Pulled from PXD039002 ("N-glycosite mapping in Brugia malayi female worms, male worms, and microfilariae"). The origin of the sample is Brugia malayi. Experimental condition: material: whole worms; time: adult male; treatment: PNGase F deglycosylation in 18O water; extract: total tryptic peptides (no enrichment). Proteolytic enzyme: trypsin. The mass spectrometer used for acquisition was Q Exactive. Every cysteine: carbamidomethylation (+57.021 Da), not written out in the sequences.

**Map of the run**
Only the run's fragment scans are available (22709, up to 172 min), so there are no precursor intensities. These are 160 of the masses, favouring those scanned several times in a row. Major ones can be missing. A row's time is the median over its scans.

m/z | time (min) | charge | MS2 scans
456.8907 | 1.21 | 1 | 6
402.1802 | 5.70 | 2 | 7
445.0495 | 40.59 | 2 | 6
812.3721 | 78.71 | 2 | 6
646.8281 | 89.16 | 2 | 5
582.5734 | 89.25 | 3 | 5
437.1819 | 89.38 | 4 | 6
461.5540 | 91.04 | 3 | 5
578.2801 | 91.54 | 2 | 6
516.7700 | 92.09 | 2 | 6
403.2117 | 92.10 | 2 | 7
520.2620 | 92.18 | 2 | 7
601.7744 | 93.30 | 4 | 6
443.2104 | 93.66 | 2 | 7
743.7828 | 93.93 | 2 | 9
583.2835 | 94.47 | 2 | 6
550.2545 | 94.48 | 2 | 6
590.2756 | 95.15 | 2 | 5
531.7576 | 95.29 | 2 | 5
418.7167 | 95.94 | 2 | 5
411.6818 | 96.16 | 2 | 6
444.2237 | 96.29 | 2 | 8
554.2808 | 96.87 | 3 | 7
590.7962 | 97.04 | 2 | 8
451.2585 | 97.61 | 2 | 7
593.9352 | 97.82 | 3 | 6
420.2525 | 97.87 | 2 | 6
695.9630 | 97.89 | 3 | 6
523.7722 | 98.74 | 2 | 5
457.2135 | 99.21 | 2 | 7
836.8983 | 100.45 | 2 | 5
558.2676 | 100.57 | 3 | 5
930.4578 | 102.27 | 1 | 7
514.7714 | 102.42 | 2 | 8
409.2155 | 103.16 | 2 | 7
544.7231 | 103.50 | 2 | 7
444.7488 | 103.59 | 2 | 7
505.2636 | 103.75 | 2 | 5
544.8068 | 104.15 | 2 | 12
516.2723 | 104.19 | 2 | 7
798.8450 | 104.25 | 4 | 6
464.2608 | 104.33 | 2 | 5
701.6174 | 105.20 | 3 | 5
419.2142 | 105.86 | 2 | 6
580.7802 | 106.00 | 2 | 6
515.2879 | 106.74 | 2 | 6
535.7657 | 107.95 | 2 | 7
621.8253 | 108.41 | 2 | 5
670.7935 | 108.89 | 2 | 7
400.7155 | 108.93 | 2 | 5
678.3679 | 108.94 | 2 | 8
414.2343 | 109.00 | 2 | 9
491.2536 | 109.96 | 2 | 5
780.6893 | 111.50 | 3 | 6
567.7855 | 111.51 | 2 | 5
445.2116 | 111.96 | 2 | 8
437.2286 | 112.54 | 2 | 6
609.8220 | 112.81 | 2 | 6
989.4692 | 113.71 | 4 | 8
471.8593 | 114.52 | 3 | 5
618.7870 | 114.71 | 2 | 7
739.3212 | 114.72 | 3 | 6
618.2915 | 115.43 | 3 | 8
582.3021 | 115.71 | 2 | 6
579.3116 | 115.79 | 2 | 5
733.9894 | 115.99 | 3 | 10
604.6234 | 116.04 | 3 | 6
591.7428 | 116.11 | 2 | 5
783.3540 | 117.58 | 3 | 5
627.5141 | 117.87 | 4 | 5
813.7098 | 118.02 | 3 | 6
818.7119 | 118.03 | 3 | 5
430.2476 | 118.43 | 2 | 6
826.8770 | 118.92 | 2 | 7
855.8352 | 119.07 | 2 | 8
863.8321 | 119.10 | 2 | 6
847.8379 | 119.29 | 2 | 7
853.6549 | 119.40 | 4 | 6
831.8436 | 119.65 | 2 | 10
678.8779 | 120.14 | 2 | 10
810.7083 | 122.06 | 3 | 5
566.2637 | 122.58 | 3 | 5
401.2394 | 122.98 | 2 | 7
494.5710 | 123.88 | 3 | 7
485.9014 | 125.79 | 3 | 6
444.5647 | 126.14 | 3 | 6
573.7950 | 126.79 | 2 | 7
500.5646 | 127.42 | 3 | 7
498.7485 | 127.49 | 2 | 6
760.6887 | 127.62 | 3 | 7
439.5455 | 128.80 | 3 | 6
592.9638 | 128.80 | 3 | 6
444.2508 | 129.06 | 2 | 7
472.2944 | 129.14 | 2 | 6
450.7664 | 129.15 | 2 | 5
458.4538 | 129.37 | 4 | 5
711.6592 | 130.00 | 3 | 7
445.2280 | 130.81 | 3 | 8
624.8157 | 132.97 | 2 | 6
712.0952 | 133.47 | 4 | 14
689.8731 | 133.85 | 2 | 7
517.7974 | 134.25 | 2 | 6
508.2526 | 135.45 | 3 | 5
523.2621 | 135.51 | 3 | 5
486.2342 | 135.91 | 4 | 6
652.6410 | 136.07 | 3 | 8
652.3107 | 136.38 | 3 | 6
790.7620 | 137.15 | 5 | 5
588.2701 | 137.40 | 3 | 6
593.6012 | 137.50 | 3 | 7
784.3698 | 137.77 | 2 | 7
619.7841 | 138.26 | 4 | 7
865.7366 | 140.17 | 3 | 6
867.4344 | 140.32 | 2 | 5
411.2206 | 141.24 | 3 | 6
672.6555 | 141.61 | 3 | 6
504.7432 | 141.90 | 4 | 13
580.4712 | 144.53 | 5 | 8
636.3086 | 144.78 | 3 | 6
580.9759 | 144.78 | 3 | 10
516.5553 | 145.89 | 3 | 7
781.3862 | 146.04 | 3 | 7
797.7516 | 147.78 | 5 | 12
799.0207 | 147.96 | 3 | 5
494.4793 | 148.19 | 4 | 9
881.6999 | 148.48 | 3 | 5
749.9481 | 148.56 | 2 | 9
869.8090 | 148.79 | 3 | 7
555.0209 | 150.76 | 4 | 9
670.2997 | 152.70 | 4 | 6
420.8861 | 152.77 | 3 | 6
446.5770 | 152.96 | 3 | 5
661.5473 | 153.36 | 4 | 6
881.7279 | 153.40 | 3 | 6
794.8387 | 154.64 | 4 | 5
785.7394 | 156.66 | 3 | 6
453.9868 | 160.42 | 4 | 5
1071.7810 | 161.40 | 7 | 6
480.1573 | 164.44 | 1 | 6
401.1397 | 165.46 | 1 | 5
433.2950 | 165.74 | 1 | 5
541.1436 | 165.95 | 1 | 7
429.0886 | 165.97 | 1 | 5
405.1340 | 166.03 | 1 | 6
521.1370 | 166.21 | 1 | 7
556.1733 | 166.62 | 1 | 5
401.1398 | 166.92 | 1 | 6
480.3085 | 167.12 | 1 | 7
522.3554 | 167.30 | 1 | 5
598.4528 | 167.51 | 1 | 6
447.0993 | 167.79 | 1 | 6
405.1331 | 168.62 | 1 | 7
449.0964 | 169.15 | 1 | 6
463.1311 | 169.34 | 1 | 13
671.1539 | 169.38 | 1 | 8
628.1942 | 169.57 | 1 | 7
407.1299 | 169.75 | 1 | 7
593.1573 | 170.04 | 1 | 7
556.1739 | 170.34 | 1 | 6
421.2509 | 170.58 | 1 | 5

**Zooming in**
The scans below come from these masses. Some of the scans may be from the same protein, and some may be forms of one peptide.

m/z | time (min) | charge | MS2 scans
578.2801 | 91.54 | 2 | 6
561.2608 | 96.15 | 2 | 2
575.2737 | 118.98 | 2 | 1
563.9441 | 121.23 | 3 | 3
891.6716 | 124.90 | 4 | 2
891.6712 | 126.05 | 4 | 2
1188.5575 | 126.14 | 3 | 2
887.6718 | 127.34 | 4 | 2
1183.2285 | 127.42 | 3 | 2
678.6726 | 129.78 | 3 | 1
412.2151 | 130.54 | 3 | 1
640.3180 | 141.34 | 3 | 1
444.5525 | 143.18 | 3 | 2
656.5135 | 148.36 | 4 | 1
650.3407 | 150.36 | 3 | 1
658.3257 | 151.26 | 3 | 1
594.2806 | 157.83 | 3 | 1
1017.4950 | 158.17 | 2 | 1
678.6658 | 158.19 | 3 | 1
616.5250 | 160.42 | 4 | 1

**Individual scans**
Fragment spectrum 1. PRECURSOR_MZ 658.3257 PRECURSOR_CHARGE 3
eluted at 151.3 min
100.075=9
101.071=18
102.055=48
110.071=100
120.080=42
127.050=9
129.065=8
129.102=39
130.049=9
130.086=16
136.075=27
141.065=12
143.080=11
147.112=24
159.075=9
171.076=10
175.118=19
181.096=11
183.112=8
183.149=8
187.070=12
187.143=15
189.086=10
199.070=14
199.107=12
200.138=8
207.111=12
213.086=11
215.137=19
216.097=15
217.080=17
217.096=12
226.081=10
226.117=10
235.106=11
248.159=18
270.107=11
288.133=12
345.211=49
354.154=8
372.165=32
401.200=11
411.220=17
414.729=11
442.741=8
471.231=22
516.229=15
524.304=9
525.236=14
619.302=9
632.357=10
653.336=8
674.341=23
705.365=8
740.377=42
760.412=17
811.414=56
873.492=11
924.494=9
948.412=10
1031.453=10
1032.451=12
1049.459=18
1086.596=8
Top hit: AYHVFTNDTLASEIYTK (0.99)
Annotation: [(102.06, "imm(E)"), (110.07, "imm(H)"), (120.08, "imm(F)"), (129.10, "y1-H2O"), (130.09, "y1-NH3"), (136.08, "imm(Y)"), (141.07, "int. AS-H2O"), (147.11, "y1"), (159.08, "int. AS"), (187.14, "int. TL-CO"), (189.09, "int. DT-CO"), (199.07, "int. DT-H2O"), (207.11, "a2"), (215.14, "int. TL"), (216.10, "int. TN"), (217.08, "int. DT"), (217.10, "b2-H2O"), (235.11, "b2"), (248.16, "y2"), (354.15, "b3-H2O"), (372.17, "b3"), (401.20, "int. DTLA"), (411.22, "y3"), (471.23, "b4"), (516.23, "b9-H2O^2+"), (524.30, "y4"), (525.24, "b9^2+"), (619.30, "y11-NH3^2+"), (740.38, "y6"), (811.41, "y7"), (924.49, "y8"), (948.41, "b8"), (1031.45, "b9-H2O"), (1032.45, "b9-H2O isotope"), (1049.46, "b9")]
Probably mixed in: FSAAPTVLENALQSSIPTK [z=3] - y3 345.21, y6 632.36, b7 674.34, y7 760.41, y8 873.49

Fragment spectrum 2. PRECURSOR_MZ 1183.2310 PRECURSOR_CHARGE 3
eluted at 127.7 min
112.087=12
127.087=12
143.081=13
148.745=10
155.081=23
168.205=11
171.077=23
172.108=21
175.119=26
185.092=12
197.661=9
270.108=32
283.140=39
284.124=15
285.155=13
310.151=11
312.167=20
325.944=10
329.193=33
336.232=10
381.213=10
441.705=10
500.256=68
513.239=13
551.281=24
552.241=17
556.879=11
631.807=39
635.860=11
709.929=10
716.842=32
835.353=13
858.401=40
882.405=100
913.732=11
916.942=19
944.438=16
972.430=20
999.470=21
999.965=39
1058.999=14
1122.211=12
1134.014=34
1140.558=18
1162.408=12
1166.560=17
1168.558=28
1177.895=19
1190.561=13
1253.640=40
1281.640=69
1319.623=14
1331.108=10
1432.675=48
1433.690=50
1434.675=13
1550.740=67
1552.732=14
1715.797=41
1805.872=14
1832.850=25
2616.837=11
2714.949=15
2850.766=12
Top hit: GEP(+15.99)GRP(+15.99)ASSTPVLPGDPGQPGEP(+15.99)GP(+15.99)PGLP(+15.99)GPDGNPGR (0.35)
Annotation: [(112.09, "imm(R-NH3)"), (127.09, "int. PG-CO"), (143.08, "int. P(+15.99)G-CO"), (155.08, "int. PG"), (171.08, "int. P(+15.99)G"), (175.12, "y1"), (185.09, "int. P(+15.99)A"), (270.11, "int. PGD"), (283.14, "int. PGQ"), (284.12, "int. PGE"), (312.17, "y3-NH3"), (329.19, "y3"), (381.21, "int. P(+15.99)PGL"), (441.71, "y9^2+"), (500.26, "y5"), (513.24, "b5"), (551.28, "int. P(+15.99)GP(+15.99)PGL"), (552.24, "int. PGDPGQ"), (631.81, "y13^2+"), (716.84, "y15^2+"), (858.40, "y18^2+"), (882.41, "y9"), (916.94, "b19^2+"), (944.44, "a10"), (972.43, "b10"), (999.47, "y21^2+"), (999.97, "y21^2+ isotope"), (1134.01, "y24^2+"), (1140.56, "a12"), (1168.56, "b12"), (1190.56, "y25^2+"), (1253.64, "a13"), (1281.64, "b13"), (1319.62, "y14"), (1432.68, "y15"), (1433.69, "y15 isotope"), (1550.74, "b16"), (1715.80, "y18")]

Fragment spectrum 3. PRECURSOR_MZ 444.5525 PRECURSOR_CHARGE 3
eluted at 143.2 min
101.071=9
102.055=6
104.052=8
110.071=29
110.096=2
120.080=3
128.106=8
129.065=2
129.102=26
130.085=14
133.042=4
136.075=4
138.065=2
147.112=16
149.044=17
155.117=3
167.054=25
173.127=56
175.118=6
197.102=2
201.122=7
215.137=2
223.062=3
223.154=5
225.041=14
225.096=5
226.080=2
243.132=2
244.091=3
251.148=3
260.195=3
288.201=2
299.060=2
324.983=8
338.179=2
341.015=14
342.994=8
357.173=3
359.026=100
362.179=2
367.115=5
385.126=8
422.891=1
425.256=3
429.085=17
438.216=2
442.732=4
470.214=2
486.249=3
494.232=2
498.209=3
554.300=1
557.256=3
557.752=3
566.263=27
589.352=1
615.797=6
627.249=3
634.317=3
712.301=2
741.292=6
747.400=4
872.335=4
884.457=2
Top hit: TVCSHIENMIK (0.99)
Annotation: [(102.06, "imm(E)"), (104.05, "imm(M)"), (110.07, "imm(H)"), (129.10, "y1-H2O"), (130.09, "y1-NH3"), (133.04, "imm(C(cam))"), (147.11, "y1"), (173.13, "a2"), (201.12, "b2"), (260.20, "y2"), (338.18, "int. SHI"), (357.17, "int. IEN"), (367.12, "int. CSH-H2O"), (385.13, "int. CSH"), (442.73, "y7^2+"), (486.25, "y8^2+"), (494.23, "int. HIEN"), (498.21, "int. CSHI"), (557.26, "y9-H2O^2+"), (557.75, "y9-NH3^2+"), (566.26, "y9^2+"), (615.80, "y10^2+"), (634.32, "y5"), (747.40, "y6"), (884.46, "y7")]

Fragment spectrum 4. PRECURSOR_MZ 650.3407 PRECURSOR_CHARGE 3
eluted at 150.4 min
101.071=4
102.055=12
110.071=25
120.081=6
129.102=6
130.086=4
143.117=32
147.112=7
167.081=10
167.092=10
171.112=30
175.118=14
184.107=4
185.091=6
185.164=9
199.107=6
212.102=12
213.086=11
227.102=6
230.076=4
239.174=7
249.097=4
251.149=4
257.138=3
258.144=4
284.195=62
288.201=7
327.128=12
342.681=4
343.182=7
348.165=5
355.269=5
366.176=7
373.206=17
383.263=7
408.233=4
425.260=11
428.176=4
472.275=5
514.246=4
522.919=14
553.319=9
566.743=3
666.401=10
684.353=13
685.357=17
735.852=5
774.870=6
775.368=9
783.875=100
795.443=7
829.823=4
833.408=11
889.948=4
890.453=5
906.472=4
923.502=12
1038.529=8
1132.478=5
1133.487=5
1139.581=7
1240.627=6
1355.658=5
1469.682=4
Top hit: GLLVPNDTTDQELQHLR (0.99)
Annotation: [(101.07, "imm(Q)"), (102.06, "imm(E)"), (110.07, "imm(H)"), (143.12, "a2"), (171.11, "b2"), (175.12, "y1"), (184.11, "int. PN-CO"), (212.10, "int. PN"), (230.08, "int. ND"), (251.15, "int. HL"), (284.20, "b3"), (288.20, "y2"), (327.13, "int. PND"), (355.27, "a4"), (383.26, "b4"), (408.23, "y3-NH3"), (425.26, "y3"), (428.18, "int. PNDT"), (553.32, "y4"), (666.40, "y5"), (774.87, "y13-H2O^2+"), (775.37, "y13-NH3^2+"), (783.88, "y13^2+"), (795.44, "y6"), (833.41, "y14^2+"), (889.95, "y15^2+"), (890.45, "y15^2+ isotope"), (906.47, "y7-NH3"), (923.50, "y7"), (1038.53, "y8"), (1139.58, "y9"), (1240.63, "y10"), (1355.66, "y11"), (1469.68, "y12")]
Probably mixed in: EVHFFEEETIPDVPEK [z=3] - y1 147.11, b3 366.18, y3 373.21, y4 472.28, y6 684.35

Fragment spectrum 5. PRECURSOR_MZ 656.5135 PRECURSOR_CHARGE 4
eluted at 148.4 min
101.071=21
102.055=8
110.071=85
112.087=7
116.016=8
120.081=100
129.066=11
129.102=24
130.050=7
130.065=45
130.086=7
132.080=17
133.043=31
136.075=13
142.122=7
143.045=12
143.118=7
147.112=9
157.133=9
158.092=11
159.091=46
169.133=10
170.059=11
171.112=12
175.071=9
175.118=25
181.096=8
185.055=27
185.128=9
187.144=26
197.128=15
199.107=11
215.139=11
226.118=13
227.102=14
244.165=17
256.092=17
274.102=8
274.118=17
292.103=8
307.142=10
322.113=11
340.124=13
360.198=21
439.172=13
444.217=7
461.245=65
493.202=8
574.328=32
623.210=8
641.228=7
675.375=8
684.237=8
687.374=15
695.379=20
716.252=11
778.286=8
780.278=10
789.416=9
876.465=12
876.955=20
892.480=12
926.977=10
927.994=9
Top hit: DWHSDHFCCWQCDNTLTGQR (0.99)
Annotation: [(101.07, "imm(Q)"), (110.07, "imm(H)"), (112.09, "imm(R-NH3)"), (120.08, "imm(F)"), (133.04, "imm(C(cam))"), (158.09, "y1-NH3"), (159.09, "imm(W)"), (175.12, "y1"), (187.14, "int. TL-CO"), (197.13, "int. TL-H2O"), (215.14, "int. TL"), (274.12, "a2"), (322.11, "int. HSD-H2O"), (340.12, "int. HSD"), (360.20, "y3"), (439.17, "b3"), (444.22, "y4-NH3"), (461.25, "y4"), (574.33, "y5"), (623.21, "b9^2+"), (641.23, "b5"), (675.38, "y6"), (716.25, "b10^2+"), (778.29, "b6"), (780.28, "b11^2+"), (789.42, "y7")]

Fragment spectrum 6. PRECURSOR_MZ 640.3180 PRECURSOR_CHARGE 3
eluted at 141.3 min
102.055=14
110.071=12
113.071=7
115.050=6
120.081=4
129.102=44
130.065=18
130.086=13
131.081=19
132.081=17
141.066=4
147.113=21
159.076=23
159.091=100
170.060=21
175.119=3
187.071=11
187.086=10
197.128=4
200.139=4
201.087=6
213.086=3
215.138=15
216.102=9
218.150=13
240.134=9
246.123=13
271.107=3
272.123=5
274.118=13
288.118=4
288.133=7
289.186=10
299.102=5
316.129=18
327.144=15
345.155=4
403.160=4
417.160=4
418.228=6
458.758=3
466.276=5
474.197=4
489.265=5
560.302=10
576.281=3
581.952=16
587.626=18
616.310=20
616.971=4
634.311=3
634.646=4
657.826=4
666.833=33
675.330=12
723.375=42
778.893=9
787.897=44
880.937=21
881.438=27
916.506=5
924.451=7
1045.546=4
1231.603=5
Top hit: ASWELTGEEKLDAAEAAK (0.99)
Annotation: [(102.06, "imm(E)"), (129.10, "y1-H2O"), (130.09, "y1-NH3"), (131.08, "a2"), (141.07, "b2-H2O"), (147.11, "y1"), (159.08, "b2"), (159.09, "imm(W)"), (187.07, "int. GE"), (197.13, "int. LT-H2O"), (200.14, "y2-H2O"), (201.09, "int. AE"), (215.14, "int. LT"), (218.15, "y2"), (246.12, "int. SW-CO"), (272.12, "int. AAE"), (274.12, "int. SW"), (288.12, "int. TGE"), (288.13, "int. WE-CO"), (289.19, "y3"), (316.13, "int. WE"), (327.14, "b3-H2O"), (345.16, "b3"), (403.16, "int. SWE"), (417.16, "int. TGEE"), (418.23, "y4"), (458.76, "y9^2+"), (474.20, "b4"), (489.27, "y5"), (560.30, "y6"), (587.63, "y16^3+"), (616.31, "y12^2+"), (634.31, "p-H2O^3+"), (634.65, "p-NH3^3+"), (657.83, "y13-H2O^2+"), (666.83, "y13^2+"), (675.33, "y7"), (723.38, "y14^2+"), (778.89, "y15-H2O^2+"), (787.90, "y15^2+"), (880.94, "y16^2+"), (881.44, "y16^2+ isotope"), (916.51, "y9"), (924.45, "y17^2+"), (1045.55, "y10"), (1231.60, "y12")]

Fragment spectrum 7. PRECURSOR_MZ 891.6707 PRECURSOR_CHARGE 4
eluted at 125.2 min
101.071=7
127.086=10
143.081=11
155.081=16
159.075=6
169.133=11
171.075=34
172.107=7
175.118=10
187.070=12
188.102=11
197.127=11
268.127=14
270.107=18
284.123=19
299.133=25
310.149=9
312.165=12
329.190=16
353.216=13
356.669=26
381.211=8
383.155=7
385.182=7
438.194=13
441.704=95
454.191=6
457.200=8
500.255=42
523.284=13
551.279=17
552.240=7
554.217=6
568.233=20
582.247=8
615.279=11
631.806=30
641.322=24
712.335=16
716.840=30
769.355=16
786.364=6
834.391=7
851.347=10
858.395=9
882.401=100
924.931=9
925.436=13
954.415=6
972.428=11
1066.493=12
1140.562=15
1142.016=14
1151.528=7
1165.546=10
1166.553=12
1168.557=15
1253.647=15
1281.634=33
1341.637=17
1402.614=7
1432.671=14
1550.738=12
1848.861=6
Top hit: GEP(+15.99)GRP(+15.99)ASSTPVLPGDP(+15.99)GQPGEP(+15.99)GPP(+15.99)GLP(+15.99)GPDGNPGR (0.40)
Annotation: [(101.07, "imm(Q)"), (127.09, "int. PG-CO"), (143.08, "int. P(+15.99)G-CO"), (155.08, "int. PG"), (159.08, "a2"), (169.13, "int. PV-CO"), (171.08, "int. P(+15.99)G"), (175.12, "y1"), (187.07, "b2"), (197.13, "int. PV"), (268.13, "int. P(+15.99)GP"), (270.11, "int. PGD"), (284.12, "int. PGE"), (299.13, "int. P(+15.99)GQ"), (312.17, "y3-NH3"), (329.19, "y3"), (356.67, "y7^2+"), (381.21, "int. PP(+15.99)GL"), (383.16, "int. PGDP(+15.99)"), (385.18, "y8^2+"), (438.19, "int. P(+15.99)GPP(+15.99)G"), (441.70, "y9^2+"), (454.19, "int. PGEP(+15.99)G"), (500.26, "y5"), (551.28, "int. P(+15.99)GPP(+15.99)GL"), (554.22, "int. P(+15.99)GPDGN"), (568.23, "int. PGDP(+15.99)GQ"), (582.25, "int. P(+15.99)GQPGE"), (615.28, "y6"), (631.81, "y13^2+"), (641.32, "b13^2+"), (712.34, "y7"), (716.84, "y15^2+"), (769.36, "y8"), (858.40, "y18^2+"), (882.40, "y9"), (924.93, "b19^2+"), (925.44, "b19^2+ isotope"), (954.42, "b10-H2O"), (972.43, "b10"), (1066.49, "b22^2+"), (1140.56, "a12"), (1142.02, "y24^2+"), (1151.53, "b24^2+"), (1165.55, "y12"), (1166.55, "y12 isotope"), (1168.56, "b12"), (1253.65, "a13"), (1281.63, "b13"), (1341.64, "b28^2+"), (1432.67, "y15"), (1550.74, "b16"), (1848.86, "b19")]

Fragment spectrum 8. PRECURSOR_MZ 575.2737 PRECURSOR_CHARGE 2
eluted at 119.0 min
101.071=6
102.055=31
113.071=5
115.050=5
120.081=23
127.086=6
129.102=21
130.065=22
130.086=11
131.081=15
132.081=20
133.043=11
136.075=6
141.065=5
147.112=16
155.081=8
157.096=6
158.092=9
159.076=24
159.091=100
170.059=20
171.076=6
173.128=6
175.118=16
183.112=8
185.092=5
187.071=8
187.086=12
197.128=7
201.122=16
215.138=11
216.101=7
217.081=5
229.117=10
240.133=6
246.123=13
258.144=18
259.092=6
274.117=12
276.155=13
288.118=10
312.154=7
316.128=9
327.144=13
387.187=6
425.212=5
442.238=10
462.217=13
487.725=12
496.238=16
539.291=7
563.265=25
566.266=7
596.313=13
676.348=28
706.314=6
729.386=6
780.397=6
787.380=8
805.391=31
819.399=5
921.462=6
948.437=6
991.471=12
Relative to scan 6, the neutral mass is about 769.40 Da lighter. Recurring here: scan 6's b2 and y1. Moved by the same mass, divided by the ion's charge: scan 6's y10 to 276.16 (y2 here), y16^2+ to 496.24 (y8^2+ here).
Top hit: ASWELTGEEK (0.99)
Annotation: [(102.06, "imm(E)"), (129.10, "y1-H2O"), (130.09, "y1-NH3"), (131.08, "a2"), (141.07, "b2-H2O"), (147.11, "y1"), (159.08, "b2"), (159.09, "imm(W)"), (187.07, "int. GE"), (197.13, "int. LT-H2O"), (215.14, "int. LT"), (246.12, "int. SW-CO"), (258.14, "y2-H2O"), (259.09, "int. EE"), (274.12, "int. SW"), (276.16, "y2"), (288.12, "int. TGE"), (316.13, "int. WE"), (327.14, "b3-H2O"), (387.19, "y3-H2O"), (462.22, "y4"), (487.73, "y8-NH3^2+"), (496.24, "y8^2+"), (563.27, "y5"), (566.27, "p-H2O^2+"), (676.35, "y6"), (787.38, "y7-H2O"), (805.39, "y7"), (991.47, "y8")]

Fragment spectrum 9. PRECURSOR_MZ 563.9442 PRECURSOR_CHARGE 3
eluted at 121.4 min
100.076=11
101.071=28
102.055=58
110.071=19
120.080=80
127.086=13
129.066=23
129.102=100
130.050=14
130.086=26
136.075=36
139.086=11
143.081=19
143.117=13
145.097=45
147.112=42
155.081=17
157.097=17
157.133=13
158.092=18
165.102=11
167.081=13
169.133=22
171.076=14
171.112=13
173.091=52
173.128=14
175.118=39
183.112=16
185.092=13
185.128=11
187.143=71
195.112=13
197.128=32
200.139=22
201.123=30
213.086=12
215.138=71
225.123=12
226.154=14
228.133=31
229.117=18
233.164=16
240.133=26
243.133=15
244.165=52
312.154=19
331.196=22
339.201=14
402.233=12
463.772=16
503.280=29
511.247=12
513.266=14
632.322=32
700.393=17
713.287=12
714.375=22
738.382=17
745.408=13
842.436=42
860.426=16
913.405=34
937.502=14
Top hit: EKVETNEDLETASPK (0.99)
Annotation: [(102.06, "a1"), (129.10, "y1-H2O"), (130.09, "y1-NH3"), (147.11, "y1"), (157.10, "y3-H2O^2+"), (226.15, "y2-H2O"), (240.13, "b2-H2O"), (244.17, "y2"), (331.20, "y3"), (339.20, "b3-H2O"), (402.23, "y4"), (503.28, "y5"), (632.32, "y6"), (745.41, "y7"), (860.43, "y8")]

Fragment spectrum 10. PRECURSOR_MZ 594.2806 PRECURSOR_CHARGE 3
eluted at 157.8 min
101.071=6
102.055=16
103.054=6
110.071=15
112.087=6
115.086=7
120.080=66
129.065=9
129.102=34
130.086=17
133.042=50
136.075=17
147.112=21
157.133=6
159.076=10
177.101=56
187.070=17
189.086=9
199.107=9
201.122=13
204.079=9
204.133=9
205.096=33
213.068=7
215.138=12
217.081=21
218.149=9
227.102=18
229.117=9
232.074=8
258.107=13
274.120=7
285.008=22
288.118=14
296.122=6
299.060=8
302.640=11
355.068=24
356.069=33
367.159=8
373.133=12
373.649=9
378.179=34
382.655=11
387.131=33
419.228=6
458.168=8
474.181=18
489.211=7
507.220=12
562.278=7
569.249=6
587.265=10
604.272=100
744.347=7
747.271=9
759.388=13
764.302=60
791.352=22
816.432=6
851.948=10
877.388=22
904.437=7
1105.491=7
Top hit: GFITDAADILCPECAK (0.99)
Annotation: [(102.06, "imm(E)"), (120.08, "imm(F)"), (129.10, "y1-H2O"), (130.09, "y1-NH3"), (133.04, "imm(C(cam))"), (147.11, "y1"), (159.08, "int. DA-CO"), (177.10, "a2"), (187.07, "int. DA"), (189.09, "int. TD-CO"), (199.11, "int. PE-CO"), (201.12, "y2-NH3"), (204.08, "int. CA-CO"), (205.10, "b2"), (215.14, "int. IT"), (217.08, "int. TD"), (218.15, "y2"), (227.10, "int. PE"), (229.12, "int. DI"), (232.07, "int. CA"), (258.11, "int. DAA"), (274.12, "int. LC"), (288.12, "int. TDA"), (302.64, "y5^2+"), (373.13, "int. DAAD"), (373.65, "y6-H2O^2+"), (378.18, "y3"), (382.66, "y6^2+"), (387.13, "int. CPE"), (419.23, "b4"), (458.17, "int. PECA"), (489.21, "y4-H2O"), (507.22, "y4"), (604.27, "y5"), (747.27, "y6-NH3"), (764.30, "y6"), (791.35, "b8"), (877.39, "y7"), (904.44, "b9"), (1105.49, "y9")]

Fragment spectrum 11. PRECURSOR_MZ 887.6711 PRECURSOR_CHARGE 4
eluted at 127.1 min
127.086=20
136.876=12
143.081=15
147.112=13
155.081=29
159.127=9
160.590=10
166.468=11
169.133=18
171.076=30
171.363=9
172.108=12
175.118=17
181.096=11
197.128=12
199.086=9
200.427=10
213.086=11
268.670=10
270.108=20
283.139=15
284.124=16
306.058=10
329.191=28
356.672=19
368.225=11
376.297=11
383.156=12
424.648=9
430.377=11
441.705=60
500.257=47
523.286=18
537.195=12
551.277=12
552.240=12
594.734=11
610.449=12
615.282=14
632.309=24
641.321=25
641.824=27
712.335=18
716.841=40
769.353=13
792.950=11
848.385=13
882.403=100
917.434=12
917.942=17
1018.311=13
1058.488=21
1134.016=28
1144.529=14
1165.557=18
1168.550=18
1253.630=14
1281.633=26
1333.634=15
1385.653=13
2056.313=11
Top hit: GEP(+15.99)GRPASSTP(+15.99)VLPGDPGQPGEP(+15.99)GPP(+15.99)GLP(+15.99)GPDGNPGR (0.20); GEP(+15.99)GRP(+15.99)ASSTPVLPGDPGQPGEP(+15.99)GPP(+15.99)GLP(+15.99)GPDGNPGR (0.20)
The peaks do not settle the modification site.
Annotation (top candidate): [(127.09, "int. PG-CO"), (143.08, "int. P(+15.99)G-CO"), (155.08, "int. PG"), (171.08, "int. P(+15.99)G"), (175.12, "y1"), (213.09, "int. DP"), (270.11, "int. PGD"), (283.14, "int. PGQ"), (284.12, "int. PGE"), (329.19, "y3"), (356.67, "y7^2+"), (383.16, "int. P(+15.99)GPD"), (441.71, "y9^2+"), (500.26, "y5"), (551.28, "int. P(+15.99)GPP(+15.99)GL"), (552.24, "int. PGDPGQ"), (615.28, "y6"), (641.32, "b13^2+"), (641.82, "b13^2+ isotope"), (712.34, "y7"), (716.84, "y15^2+"), (769.35, "y8"), (882.40, "y9"), (1058.49, "b22^2+"), (1134.02, "y24^2+"), (1165.56, "y12"), (1168.55, "b12"), (1281.63, "b13"), (1333.63, "b28^2+")]

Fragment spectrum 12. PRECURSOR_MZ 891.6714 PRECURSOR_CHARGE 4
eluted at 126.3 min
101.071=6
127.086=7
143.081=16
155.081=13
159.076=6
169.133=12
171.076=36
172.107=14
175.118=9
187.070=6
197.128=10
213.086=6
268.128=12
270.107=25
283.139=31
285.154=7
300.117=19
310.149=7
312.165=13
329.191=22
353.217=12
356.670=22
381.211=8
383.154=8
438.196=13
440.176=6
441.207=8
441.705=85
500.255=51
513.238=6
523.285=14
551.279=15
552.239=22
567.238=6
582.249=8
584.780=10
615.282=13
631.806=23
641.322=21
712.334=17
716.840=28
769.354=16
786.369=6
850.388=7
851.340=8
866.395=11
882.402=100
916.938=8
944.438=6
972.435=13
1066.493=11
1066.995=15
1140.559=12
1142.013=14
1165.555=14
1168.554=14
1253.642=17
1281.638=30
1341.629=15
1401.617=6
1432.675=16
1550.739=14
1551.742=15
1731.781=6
Top hit: GEP(+15.99)GRP(+15.99)ASSTPVLPGDPGQP(+15.99)GEP(+15.99)GPP(+15.99)GLP(+15.99)GPDGNPGR (0.40)
Annotation: [(101.07, "imm(Q)"), (127.09, "int. PG-CO"), (143.08, "int. P(+15.99)G-CO"), (155.08, "int. PG"), (159.08, "a2"), (169.13, "int. PV-CO"), (171.08, "int. P(+15.99)G"), (175.12, "y1"), (187.07, "b2"), (197.13, "int. PV"), (213.09, "int. DP"), (268.13, "int. P(+15.99)GP"), (270.11, "int. PGD"), (283.14, "int. PGQ"), (300.12, "b3"), (312.17, "y3-NH3"), (329.19, "y3"), (356.67, "y7^2+"), (381.21, "int. PP(+15.99)GL"), (383.15, "int. P(+15.99)GPD"), (438.20, "int. P(+15.99)GPP(+15.99)G"), (440.18, "int. P(+15.99)GPDG"), (441.71, "y9^2+"), (500.26, "y5"), (513.24, "b5"), (551.28, "int. P(+15.99)GPP(+15.99)GL"), (552.24, "int. PGDPGQ"), (567.24, "int. P(+15.99)GEP(+15.99)GP"), (582.25, "int. PGQP(+15.99)GE"), (584.78, "b12^2+"), (615.28, "y6"), (631.81, "y13^2+"), (641.32, "b13^2+"), (712.33, "y7"), (716.84, "y15^2+"), (769.35, "y8"), (866.40, "y18^2+"), (882.40, "y9"), (916.94, "b19^2+"), (944.44, "a10"), (972.44, "b10"), (1066.49, "b22^2+"), (1067.00, "b22^2+ isotope"), (1140.56, "a12"), (1142.01, "y24^2+"), (1165.56, "y12"), (1168.55, "b12"), (1253.64, "a13"), (1281.64, "b13"), (1341.63, "b28^2+"), (1432.68, "y15"), (1550.74, "b16"), (1551.74, "b16 isotope"), (1731.78, "y18")]

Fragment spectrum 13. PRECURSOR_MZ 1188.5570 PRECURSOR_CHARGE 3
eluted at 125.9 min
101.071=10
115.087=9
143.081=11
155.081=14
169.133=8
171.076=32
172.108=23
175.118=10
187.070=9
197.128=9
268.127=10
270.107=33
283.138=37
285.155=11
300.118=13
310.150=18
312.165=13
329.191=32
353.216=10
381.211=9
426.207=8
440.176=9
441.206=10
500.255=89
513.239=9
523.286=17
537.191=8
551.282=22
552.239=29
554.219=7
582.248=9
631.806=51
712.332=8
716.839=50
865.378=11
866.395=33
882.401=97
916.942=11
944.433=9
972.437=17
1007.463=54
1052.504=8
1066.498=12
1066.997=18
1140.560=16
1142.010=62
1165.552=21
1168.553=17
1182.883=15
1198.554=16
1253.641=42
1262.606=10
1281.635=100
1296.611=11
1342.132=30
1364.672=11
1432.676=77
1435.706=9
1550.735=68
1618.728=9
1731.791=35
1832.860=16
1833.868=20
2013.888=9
Top hit: GEP(+15.99)GRP(+15.99)ASSTPVLPGDPGQP(+15.99)GEP(+15.99)GPP(+15.99)GLP(+15.99)GPDGNPGR (0.70)
Annotation: [(101.07, "imm(Q)"), (143.08, "int. P(+15.99)G-CO"), (155.08, "int. PG"), (169.13, "int. PV-CO"), (171.08, "int. P(+15.99)G"), (175.12, "y1"), (187.07, "b2"), (197.13, "int. PV"), (268.13, "int. P(+15.99)GP"), (270.11, "int. PGD"), (283.14, "int. PGQ"), (300.12, "b3"), (312.17, "y3-NH3"), (329.19, "y3"), (381.21, "int. PP(+15.99)GL"), (426.21, "y4-NH3"), (440.18, "int. P(+15.99)GPDG"), (500.26, "y5"), (513.24, "b5"), (551.28, "int. P(+15.99)GPP(+15.99)GL"), (552.24, "int. PGDPGQ"), (554.22, "int. P(+15.99)GPDGN"), (582.25, "int. PGQP(+15.99)GE"), (631.81, "y13^2+"), (712.33, "y7"), (716.84, "y15^2+"), (865.38, "y9-NH3"), (866.40, "y18^2+"), (882.40, "y9"), (916.94, "b19^2+"), (944.43, "a10"), (972.44, "b10"), (1007.46, "y21^2+"), (1052.50, "y11"), (1066.50, "b22^2+"), (1067.00, "b22^2+ isotope"), (1140.56, "a12"), (1142.01, "y24^2+"), (1165.55, "y12"), (1168.55, "b12"), (1182.88, "p-NH3^3+"), (1198.55, "y25^2+"), (1253.64, "a13"), (1262.61, "y13"), (1281.64, "b13"), (1296.61, "y27^2+"), (1432.68, "y15"), (1435.71, "b15"), (1550.74, "b16"), (1618.73, "y17"), (1731.79, "y18"), (1832.86, "b19"), (1833.87, "b19 isotope")]

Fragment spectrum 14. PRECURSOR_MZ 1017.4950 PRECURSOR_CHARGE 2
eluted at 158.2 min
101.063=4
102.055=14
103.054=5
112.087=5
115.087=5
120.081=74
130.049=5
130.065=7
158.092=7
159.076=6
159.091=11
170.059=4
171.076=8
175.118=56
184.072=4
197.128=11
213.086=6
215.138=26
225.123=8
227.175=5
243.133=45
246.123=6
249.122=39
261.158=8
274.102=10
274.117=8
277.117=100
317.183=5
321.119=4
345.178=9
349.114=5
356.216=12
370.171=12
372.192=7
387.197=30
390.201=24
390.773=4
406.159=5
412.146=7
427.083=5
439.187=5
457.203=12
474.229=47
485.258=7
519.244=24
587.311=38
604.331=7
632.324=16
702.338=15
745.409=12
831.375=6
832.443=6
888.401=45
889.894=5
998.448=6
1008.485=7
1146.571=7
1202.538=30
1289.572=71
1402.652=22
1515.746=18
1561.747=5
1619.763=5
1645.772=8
Top hit: FEIELLSWQGEDISPDR (0.99)
Annotation: [(102.06, "imm(E)"), (112.09, "imm(R-NH3)"), (120.08, "imm(F)"), (158.09, "y1-NH3"), (159.09, "imm(W)"), (175.12, "y1"), (213.09, "int. PD"), (215.14, "int. EI-CO"), (225.12, "int. EI-H2O"), (227.18, "int. LL"), (243.13, "int. EI"), (246.12, "int. SW-CO"), (249.12, "a2"), (274.12, "int. SW"), (277.12, "b2"), (356.22, "int. IEL"), (370.17, "y3-NH3"), (372.19, "b3-H2O"), (387.20, "y3"), (390.20, "b3"), (457.20, "y4-NH3"), (474.23, "y4"), (485.26, "int. EIEL"), (519.24, "b4"), (587.31, "y5"), (604.33, "a5"), (632.32, "b5"), (702.34, "y6"), (745.41, "b6"), (831.38, "y7"), (832.44, "b7"), (888.40, "y8"), (998.45, "y9-H2O"), (1008.49, "p-H2O^2+"), (1146.57, "b9"), (1202.54, "y10"), (1289.57, "y11"), (1402.65, "y12"), (1515.75, "y13")]

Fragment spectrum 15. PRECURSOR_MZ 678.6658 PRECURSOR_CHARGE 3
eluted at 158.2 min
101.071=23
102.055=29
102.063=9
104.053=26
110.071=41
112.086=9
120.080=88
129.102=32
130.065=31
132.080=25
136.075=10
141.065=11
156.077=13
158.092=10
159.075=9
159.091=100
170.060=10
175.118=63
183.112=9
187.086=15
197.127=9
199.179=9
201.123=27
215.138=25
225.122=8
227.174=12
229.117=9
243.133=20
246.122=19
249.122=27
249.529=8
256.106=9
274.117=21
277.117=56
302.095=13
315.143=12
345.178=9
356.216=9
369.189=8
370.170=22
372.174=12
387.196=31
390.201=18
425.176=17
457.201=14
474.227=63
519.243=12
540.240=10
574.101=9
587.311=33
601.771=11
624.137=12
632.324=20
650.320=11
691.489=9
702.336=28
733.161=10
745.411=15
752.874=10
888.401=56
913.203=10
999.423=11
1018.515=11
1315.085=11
Same neutral mass as scan 14, in a different charge state and at about the same time. Recurring here: that scan's b5, b6, y1, y3, y4, y5, y6 and y8.
Top hit: FEIELLSWQGEDISPDR (0.99)
Annotation: [(101.07, "imm(Q)"), (102.06, "imm(E)"), (112.09, "imm(R-NH3)"), (120.08, "imm(F)"), (158.09, "y1-NH3"), (159.09, "imm(W)"), (175.12, "y1"), (183.11, "int. LS-H2O"), (199.18, "int. LL-CO"), (201.12, "int. LS"), (215.14, "int. EI-CO"), (225.12, "int. EI-H2O"), (227.17, "int. LL"), (229.12, "int. DI"), (243.13, "int. EI"), (246.12, "int. SW-CO"), (249.12, "a2"), (256.11, "int. SW-H2O"), (274.12, "int. SW"), (277.12, "b2"), (302.10, "int. GED"), (315.14, "int. WQ"), (356.22, "int. IEL"), (369.19, "y3-H2O"), (370.17, "y3-NH3"), (372.17, "int. EIE"), (387.20, "y3"), (390.20, "b3"), (457.20, "y4-NH3"), (474.23, "y4"), (519.24, "b4"), (587.31, "y5"), (601.77, "y10^2+"), (632.32, "b5"), (702.34, "y6"), (745.41, "b6"), (888.40, "y8"), (999.42, "y9-NH3"), (1018.52, "b8")]

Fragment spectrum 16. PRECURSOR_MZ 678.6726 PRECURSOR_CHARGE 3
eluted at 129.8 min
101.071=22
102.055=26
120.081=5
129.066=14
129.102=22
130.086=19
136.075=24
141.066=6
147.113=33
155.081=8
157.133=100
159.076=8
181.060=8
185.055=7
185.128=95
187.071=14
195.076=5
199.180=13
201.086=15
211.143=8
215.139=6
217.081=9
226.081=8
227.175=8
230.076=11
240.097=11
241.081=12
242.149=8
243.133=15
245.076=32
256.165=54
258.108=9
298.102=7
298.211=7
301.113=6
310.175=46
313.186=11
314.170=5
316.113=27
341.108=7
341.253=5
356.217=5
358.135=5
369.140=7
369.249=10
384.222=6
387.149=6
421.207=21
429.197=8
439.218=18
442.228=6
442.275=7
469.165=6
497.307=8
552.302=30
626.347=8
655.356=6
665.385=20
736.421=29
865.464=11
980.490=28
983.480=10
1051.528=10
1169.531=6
Top hit: ALALQEQNDADEAIIEYK (0.99)
Annotation: [(101.07, "imm(Q)"), (102.06, "imm(E)"), (129.10, "y1-H2O"), (130.09, "y1-NH3"), (136.08, "imm(Y)"), (147.11, "y1"), (157.13, "a2"), (159.08, "int. DA-CO"), (185.13, "b2"), (187.07, "int. DA"), (199.18, "int. II-CO"), (201.09, "int. EA"), (215.14, "int. IE-CO"), (217.08, "int. DE-CO"), (227.18, "int. II"), (230.08, "int. ND"), (240.10, "int. QE-H2O"), (242.15, "int. LQ"), (243.13, "int. IE"), (245.08, "int. DE"), (256.17, "b3"), (258.11, "int. QE"), (298.10, "int. ADE-H2O"), (298.21, "int. LAL"), (301.11, "int. NDA"), (310.18, "y2"), (313.19, "int. ALQ"), (314.17, "int. EAI"), (316.11, "int. ADE"), (341.25, "a4"), (356.22, "int. IIE"), (358.14, "int. QND"), (369.25, "b4"), (387.15, "int. ADEA"), (421.21, "y3-H2O"), (429.20, "int. DEAI"), (439.22, "y3"), (442.23, "int. ALQE"), (497.31, "b5"), (552.30, "y4"), (626.35, "b6"), (665.39, "y5"), (736.42, "y6"), (865.46, "y7"), (980.49, "y8"), (983.48, "b9"), (1051.53, "y9"), (1169.53, "b11")]

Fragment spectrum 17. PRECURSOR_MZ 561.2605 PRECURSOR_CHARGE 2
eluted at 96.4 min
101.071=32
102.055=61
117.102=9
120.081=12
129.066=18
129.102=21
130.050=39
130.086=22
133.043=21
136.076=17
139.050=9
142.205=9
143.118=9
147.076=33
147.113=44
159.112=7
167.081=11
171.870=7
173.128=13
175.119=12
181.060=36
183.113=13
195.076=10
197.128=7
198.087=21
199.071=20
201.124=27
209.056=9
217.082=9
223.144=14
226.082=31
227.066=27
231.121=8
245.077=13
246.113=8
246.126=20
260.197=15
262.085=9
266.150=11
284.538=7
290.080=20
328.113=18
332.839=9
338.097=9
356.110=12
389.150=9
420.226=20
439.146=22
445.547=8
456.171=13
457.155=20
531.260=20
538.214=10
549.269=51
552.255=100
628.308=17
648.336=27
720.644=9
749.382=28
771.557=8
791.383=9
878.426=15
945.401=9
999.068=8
Top hit: QDETVECIK (0.99)
Annotation: [(101.07, "a1"), (102.06, "imm(E)"), (129.10, "y1-H2O"), (130.09, "y1-NH3"), (133.04, "imm(C(cam))"), (147.11, "y1"), (173.13, "int. TV-CO"), (183.11, "int. TV-H2O"), (201.12, "int. TV"), (217.08, "int. DE-CO"), (226.08, "b2-H2O"), (227.07, "b2-NH3"), (245.08, "int. DE"), (260.20, "y2"), (262.09, "int. EC-CO"), (290.08, "int. EC"), (356.11, "b3-NH3"), (389.15, "int. VEC"), (420.23, "y3"), (456.17, "b4-H2O"), (457.16, "b4-NH3"), (531.26, "y4-H2O"), (549.27, "y4"), (552.26, "p-H2O^2+"), (648.34, "y5"), (749.38, "y6"), (878.43, "y7")]

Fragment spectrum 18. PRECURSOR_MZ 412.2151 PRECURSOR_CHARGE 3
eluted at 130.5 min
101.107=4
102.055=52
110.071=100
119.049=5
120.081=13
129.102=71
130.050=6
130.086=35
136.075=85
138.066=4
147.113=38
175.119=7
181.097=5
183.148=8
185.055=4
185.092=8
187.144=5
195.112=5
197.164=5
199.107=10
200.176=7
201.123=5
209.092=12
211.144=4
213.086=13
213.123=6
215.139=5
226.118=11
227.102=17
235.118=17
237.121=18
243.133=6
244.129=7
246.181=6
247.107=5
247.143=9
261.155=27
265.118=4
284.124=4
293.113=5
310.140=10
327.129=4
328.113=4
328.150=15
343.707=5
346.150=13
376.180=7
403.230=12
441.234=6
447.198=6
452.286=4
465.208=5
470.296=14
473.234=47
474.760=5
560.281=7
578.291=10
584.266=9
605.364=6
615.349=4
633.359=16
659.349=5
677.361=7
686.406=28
Top hit: KVLEYEPDNK (0.99)
Annotation: [(101.11, "a1"), (102.06, "imm(E)"), (129.10, "y1-H2O"), (130.09, "y1-NH3"), (136.08, "imm(Y)"), (147.11, "y1"), (200.18, "a2"), (211.14, "b2-NH3"), (237.12, "y4^2+"), (244.13, "y2-NH3"), (261.16, "y2"), (327.13, "int. PDN"), (376.18, "y3"), (452.29, "b4-H2O"), (470.30, "b4"), (473.23, "y4"), (584.27, "y5-H2O"), (605.36, "a5"), (615.35, "b5-H2O"), (633.36, "b5")]

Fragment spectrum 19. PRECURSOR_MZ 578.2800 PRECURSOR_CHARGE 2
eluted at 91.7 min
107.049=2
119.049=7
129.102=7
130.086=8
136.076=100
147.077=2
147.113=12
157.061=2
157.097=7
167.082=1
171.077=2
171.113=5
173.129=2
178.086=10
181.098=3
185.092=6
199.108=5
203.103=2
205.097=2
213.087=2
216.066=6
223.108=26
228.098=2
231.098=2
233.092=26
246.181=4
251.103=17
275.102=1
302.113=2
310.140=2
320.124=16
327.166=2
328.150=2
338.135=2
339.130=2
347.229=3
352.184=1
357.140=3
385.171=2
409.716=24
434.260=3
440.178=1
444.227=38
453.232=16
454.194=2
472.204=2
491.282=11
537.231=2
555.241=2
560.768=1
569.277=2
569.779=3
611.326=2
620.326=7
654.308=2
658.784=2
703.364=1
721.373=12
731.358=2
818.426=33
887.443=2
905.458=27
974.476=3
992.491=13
Top hit: YSSPTEGSTVK (0.99)
Annotation: [(129.10, "y1-H2O"), (130.09, "y1-NH3"), (136.08, "imm(Y)"), (147.11, "y1"), (157.10, "int. SP-CO"), (167.08, "int. SP-H2O"), (171.11, "int. PT-CO"), (181.10, "int. PT-H2O"), (185.09, "int. SP"), (199.11, "int. PT"), (203.10, "int. TE-CO"), (213.09, "int. TE-H2O"), (223.11, "a2"), (231.10, "int. TE"), (233.09, "b2-H2O"), (246.18, "y2"), (251.10, "b2"), (310.14, "a3"), (320.12, "b3-H2O"), (328.15, "int. PTE"), (338.14, "b3"), (347.23, "y3"), (352.18, "y7-H2O^2+"), (385.17, "int. PTEG"), (409.72, "y8^2+"), (434.26, "y4"), (444.23, "y9-H2O^2+"), (453.23, "y9^2+"), (472.20, "int. PTEGS"), (491.28, "y5"), (569.28, "p-H2O^2+"), (620.33, "y6"), (703.36, "y7-H2O"), (721.37, "y7"), (818.43, "y8"), (887.44, "y9-H2O"), (905.46, "y9"), (974.48, "y10-H2O"), (992.49, "y10")]

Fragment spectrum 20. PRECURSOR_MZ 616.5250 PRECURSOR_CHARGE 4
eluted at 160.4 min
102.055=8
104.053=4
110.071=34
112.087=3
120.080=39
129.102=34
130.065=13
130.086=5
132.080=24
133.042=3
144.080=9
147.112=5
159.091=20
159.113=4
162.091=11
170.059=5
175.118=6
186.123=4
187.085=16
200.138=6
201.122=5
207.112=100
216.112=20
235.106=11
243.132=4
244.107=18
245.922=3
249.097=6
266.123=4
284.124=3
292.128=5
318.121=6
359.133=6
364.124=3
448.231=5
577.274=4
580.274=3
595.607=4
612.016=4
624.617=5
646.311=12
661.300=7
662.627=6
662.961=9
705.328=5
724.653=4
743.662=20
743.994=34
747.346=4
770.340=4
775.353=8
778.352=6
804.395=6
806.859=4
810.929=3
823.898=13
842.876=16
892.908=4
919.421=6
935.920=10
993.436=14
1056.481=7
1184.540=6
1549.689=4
Top hit: SFGWDSVESFHQHDVQELCR (0.99)
Annotation: [(102.06, "imm(E)"), (110.07, "imm(H)"), (112.09, "imm(R-NH3)"), (120.08, "imm(F)"), (133.04, "imm(C(cam))"), (159.09, "imm(W)"), (175.12, "y1"), (207.11, "a2"), (216.11, "int. GW-CO"), (235.11, "b2"), (243.13, "int. EL"), (244.11, "int. GW"), (266.12, "int. HQ"), (292.13, "b3"), (318.12, "y2-NH3"), (359.13, "int. GWD"), (448.23, "y3"), (577.27, "y4"), (612.02, "p-H2O^4+"), (661.30, "y10^2+"), (662.63, "y16^3+"), (662.96, "y16^3+ isotope"), (705.33, "y5"), (724.65, "y17^3+"), (743.66, "y18^3+"), (743.99, "y18^3+ isotope"), (778.35, "y12^2+"), (804.40, "y6"), (842.88, "y13^2+"), (919.42, "y7"), (935.92, "y15^2+"), (993.44, "y16^2+"), (1056.48, "y8"), (1184.54, "y9")]

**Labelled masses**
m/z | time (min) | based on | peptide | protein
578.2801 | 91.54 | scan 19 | YSSPTEGSTVK | Bma-fkb-6
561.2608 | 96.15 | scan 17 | QDETVECIK | Bma-fkb-6
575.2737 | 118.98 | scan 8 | ASWELTGEEK | Bma-fkb-6
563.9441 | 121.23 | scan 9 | EKVETNEDLETASPK | Bma-fkb-6
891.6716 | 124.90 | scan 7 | GEP(+15.99)GRP(+15.99)ASSTPVLPGDP(+15.99)GQPGEP(+15.99)GPP(+15.99)GLP(+15.99)GPDGNPGR (only a guess) | Bma-col-109, if the peptide is right
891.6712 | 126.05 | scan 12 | GEP(+15.99)GRP(+15.99)ASSTPVLPGDPGQP(+15.99)GEP(+15.99)GPP(+15.99)GLP(+15.99)GPDGNPGR (only a guess) | Bma-col-109, if the peptide is right
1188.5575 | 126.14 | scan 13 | GEP(+15.99)GRP(+15.99)ASSTPVLPGDPGQP(+15.99)GEP(+15.99)GPP(+15.99)GLP(+15.99)GPDGNPGR (uncertain) | Bma-col-109, if the peptide is right
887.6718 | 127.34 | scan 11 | GEP(+15.99)GRPASSTP(+15.99)VLPGDPGQPGEP(+15.99)GPP(+15.99)GLP(+15.99)GPDGNPGR (only a guess) | Bma-col-109, if the peptide is right
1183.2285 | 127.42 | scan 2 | GEP(+15.99)GRP(+15.99)ASSTPVLPGDPGQPGEP(+15.99)GP(+15.99)PGLP(+15.99)GPDGNPGR (only a guess) | Bma-col-109, if the peptide is right
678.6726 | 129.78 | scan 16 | ALALQEQNDADEAIIEYK | Bma-fkb-6
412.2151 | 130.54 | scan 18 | KVLEYEPDNK | Bma-fkb-6
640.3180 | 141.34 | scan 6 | ASWELTGEEKLDAAEAAK | Bma-fkb-6
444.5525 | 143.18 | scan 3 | TVCSHIENMIK | Bma-rpl-9
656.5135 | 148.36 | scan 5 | DWHSDHFCCWQCDNTLTGQR | bma-lim-9
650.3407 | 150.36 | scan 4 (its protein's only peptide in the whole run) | GLLVPNDTTDQELQHLR | bma-eif-6 (rests on one peptide)
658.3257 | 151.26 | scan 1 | AYHVFTNDTLASEIYTK | Ubiquitin carboxyl-terminal hydrolase 7 (A0A1P6C2T1)
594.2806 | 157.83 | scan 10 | GFITDAADILCPECAK | bma-lim-9
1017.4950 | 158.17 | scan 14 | FEIELLSWQGEDISPDR | Bma-fkb-6
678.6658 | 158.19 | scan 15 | FEIELLSWQGEDISPDR | Bma-fkb-6
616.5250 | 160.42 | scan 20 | SFGWDSVESFHQHDVQELCR | Ubiquitin carboxyl-terminal hydrolase 7 (A0A1P6C2T1)

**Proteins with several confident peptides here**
- Scans 1 and 20: 2 peptides of Ubiquitin carboxyl-terminal hydrolase 7 (Bm4659, A0A1P6C2T1). These scans cover residues 310-329 and 1010-1026 of its 1172 residues.
- Scans 5 and 10: 2 peptides of BMA-LIM-9, isoform a (bma-lim-9, A0A0I9R3A0). These scans cover residues 451-470 and 714-729 of its 737 residues.
- Scans 6, 8, 9, 14, 15, 16, 17, 18 and 19: 8 peptides of peptidylprolyl isomerase (Bma-fkb-6, A0A1U7F428). These scans cover residues 114-130, 145-155, 242-259, 317-325, 345-372 and 407-421 of its 426 residues.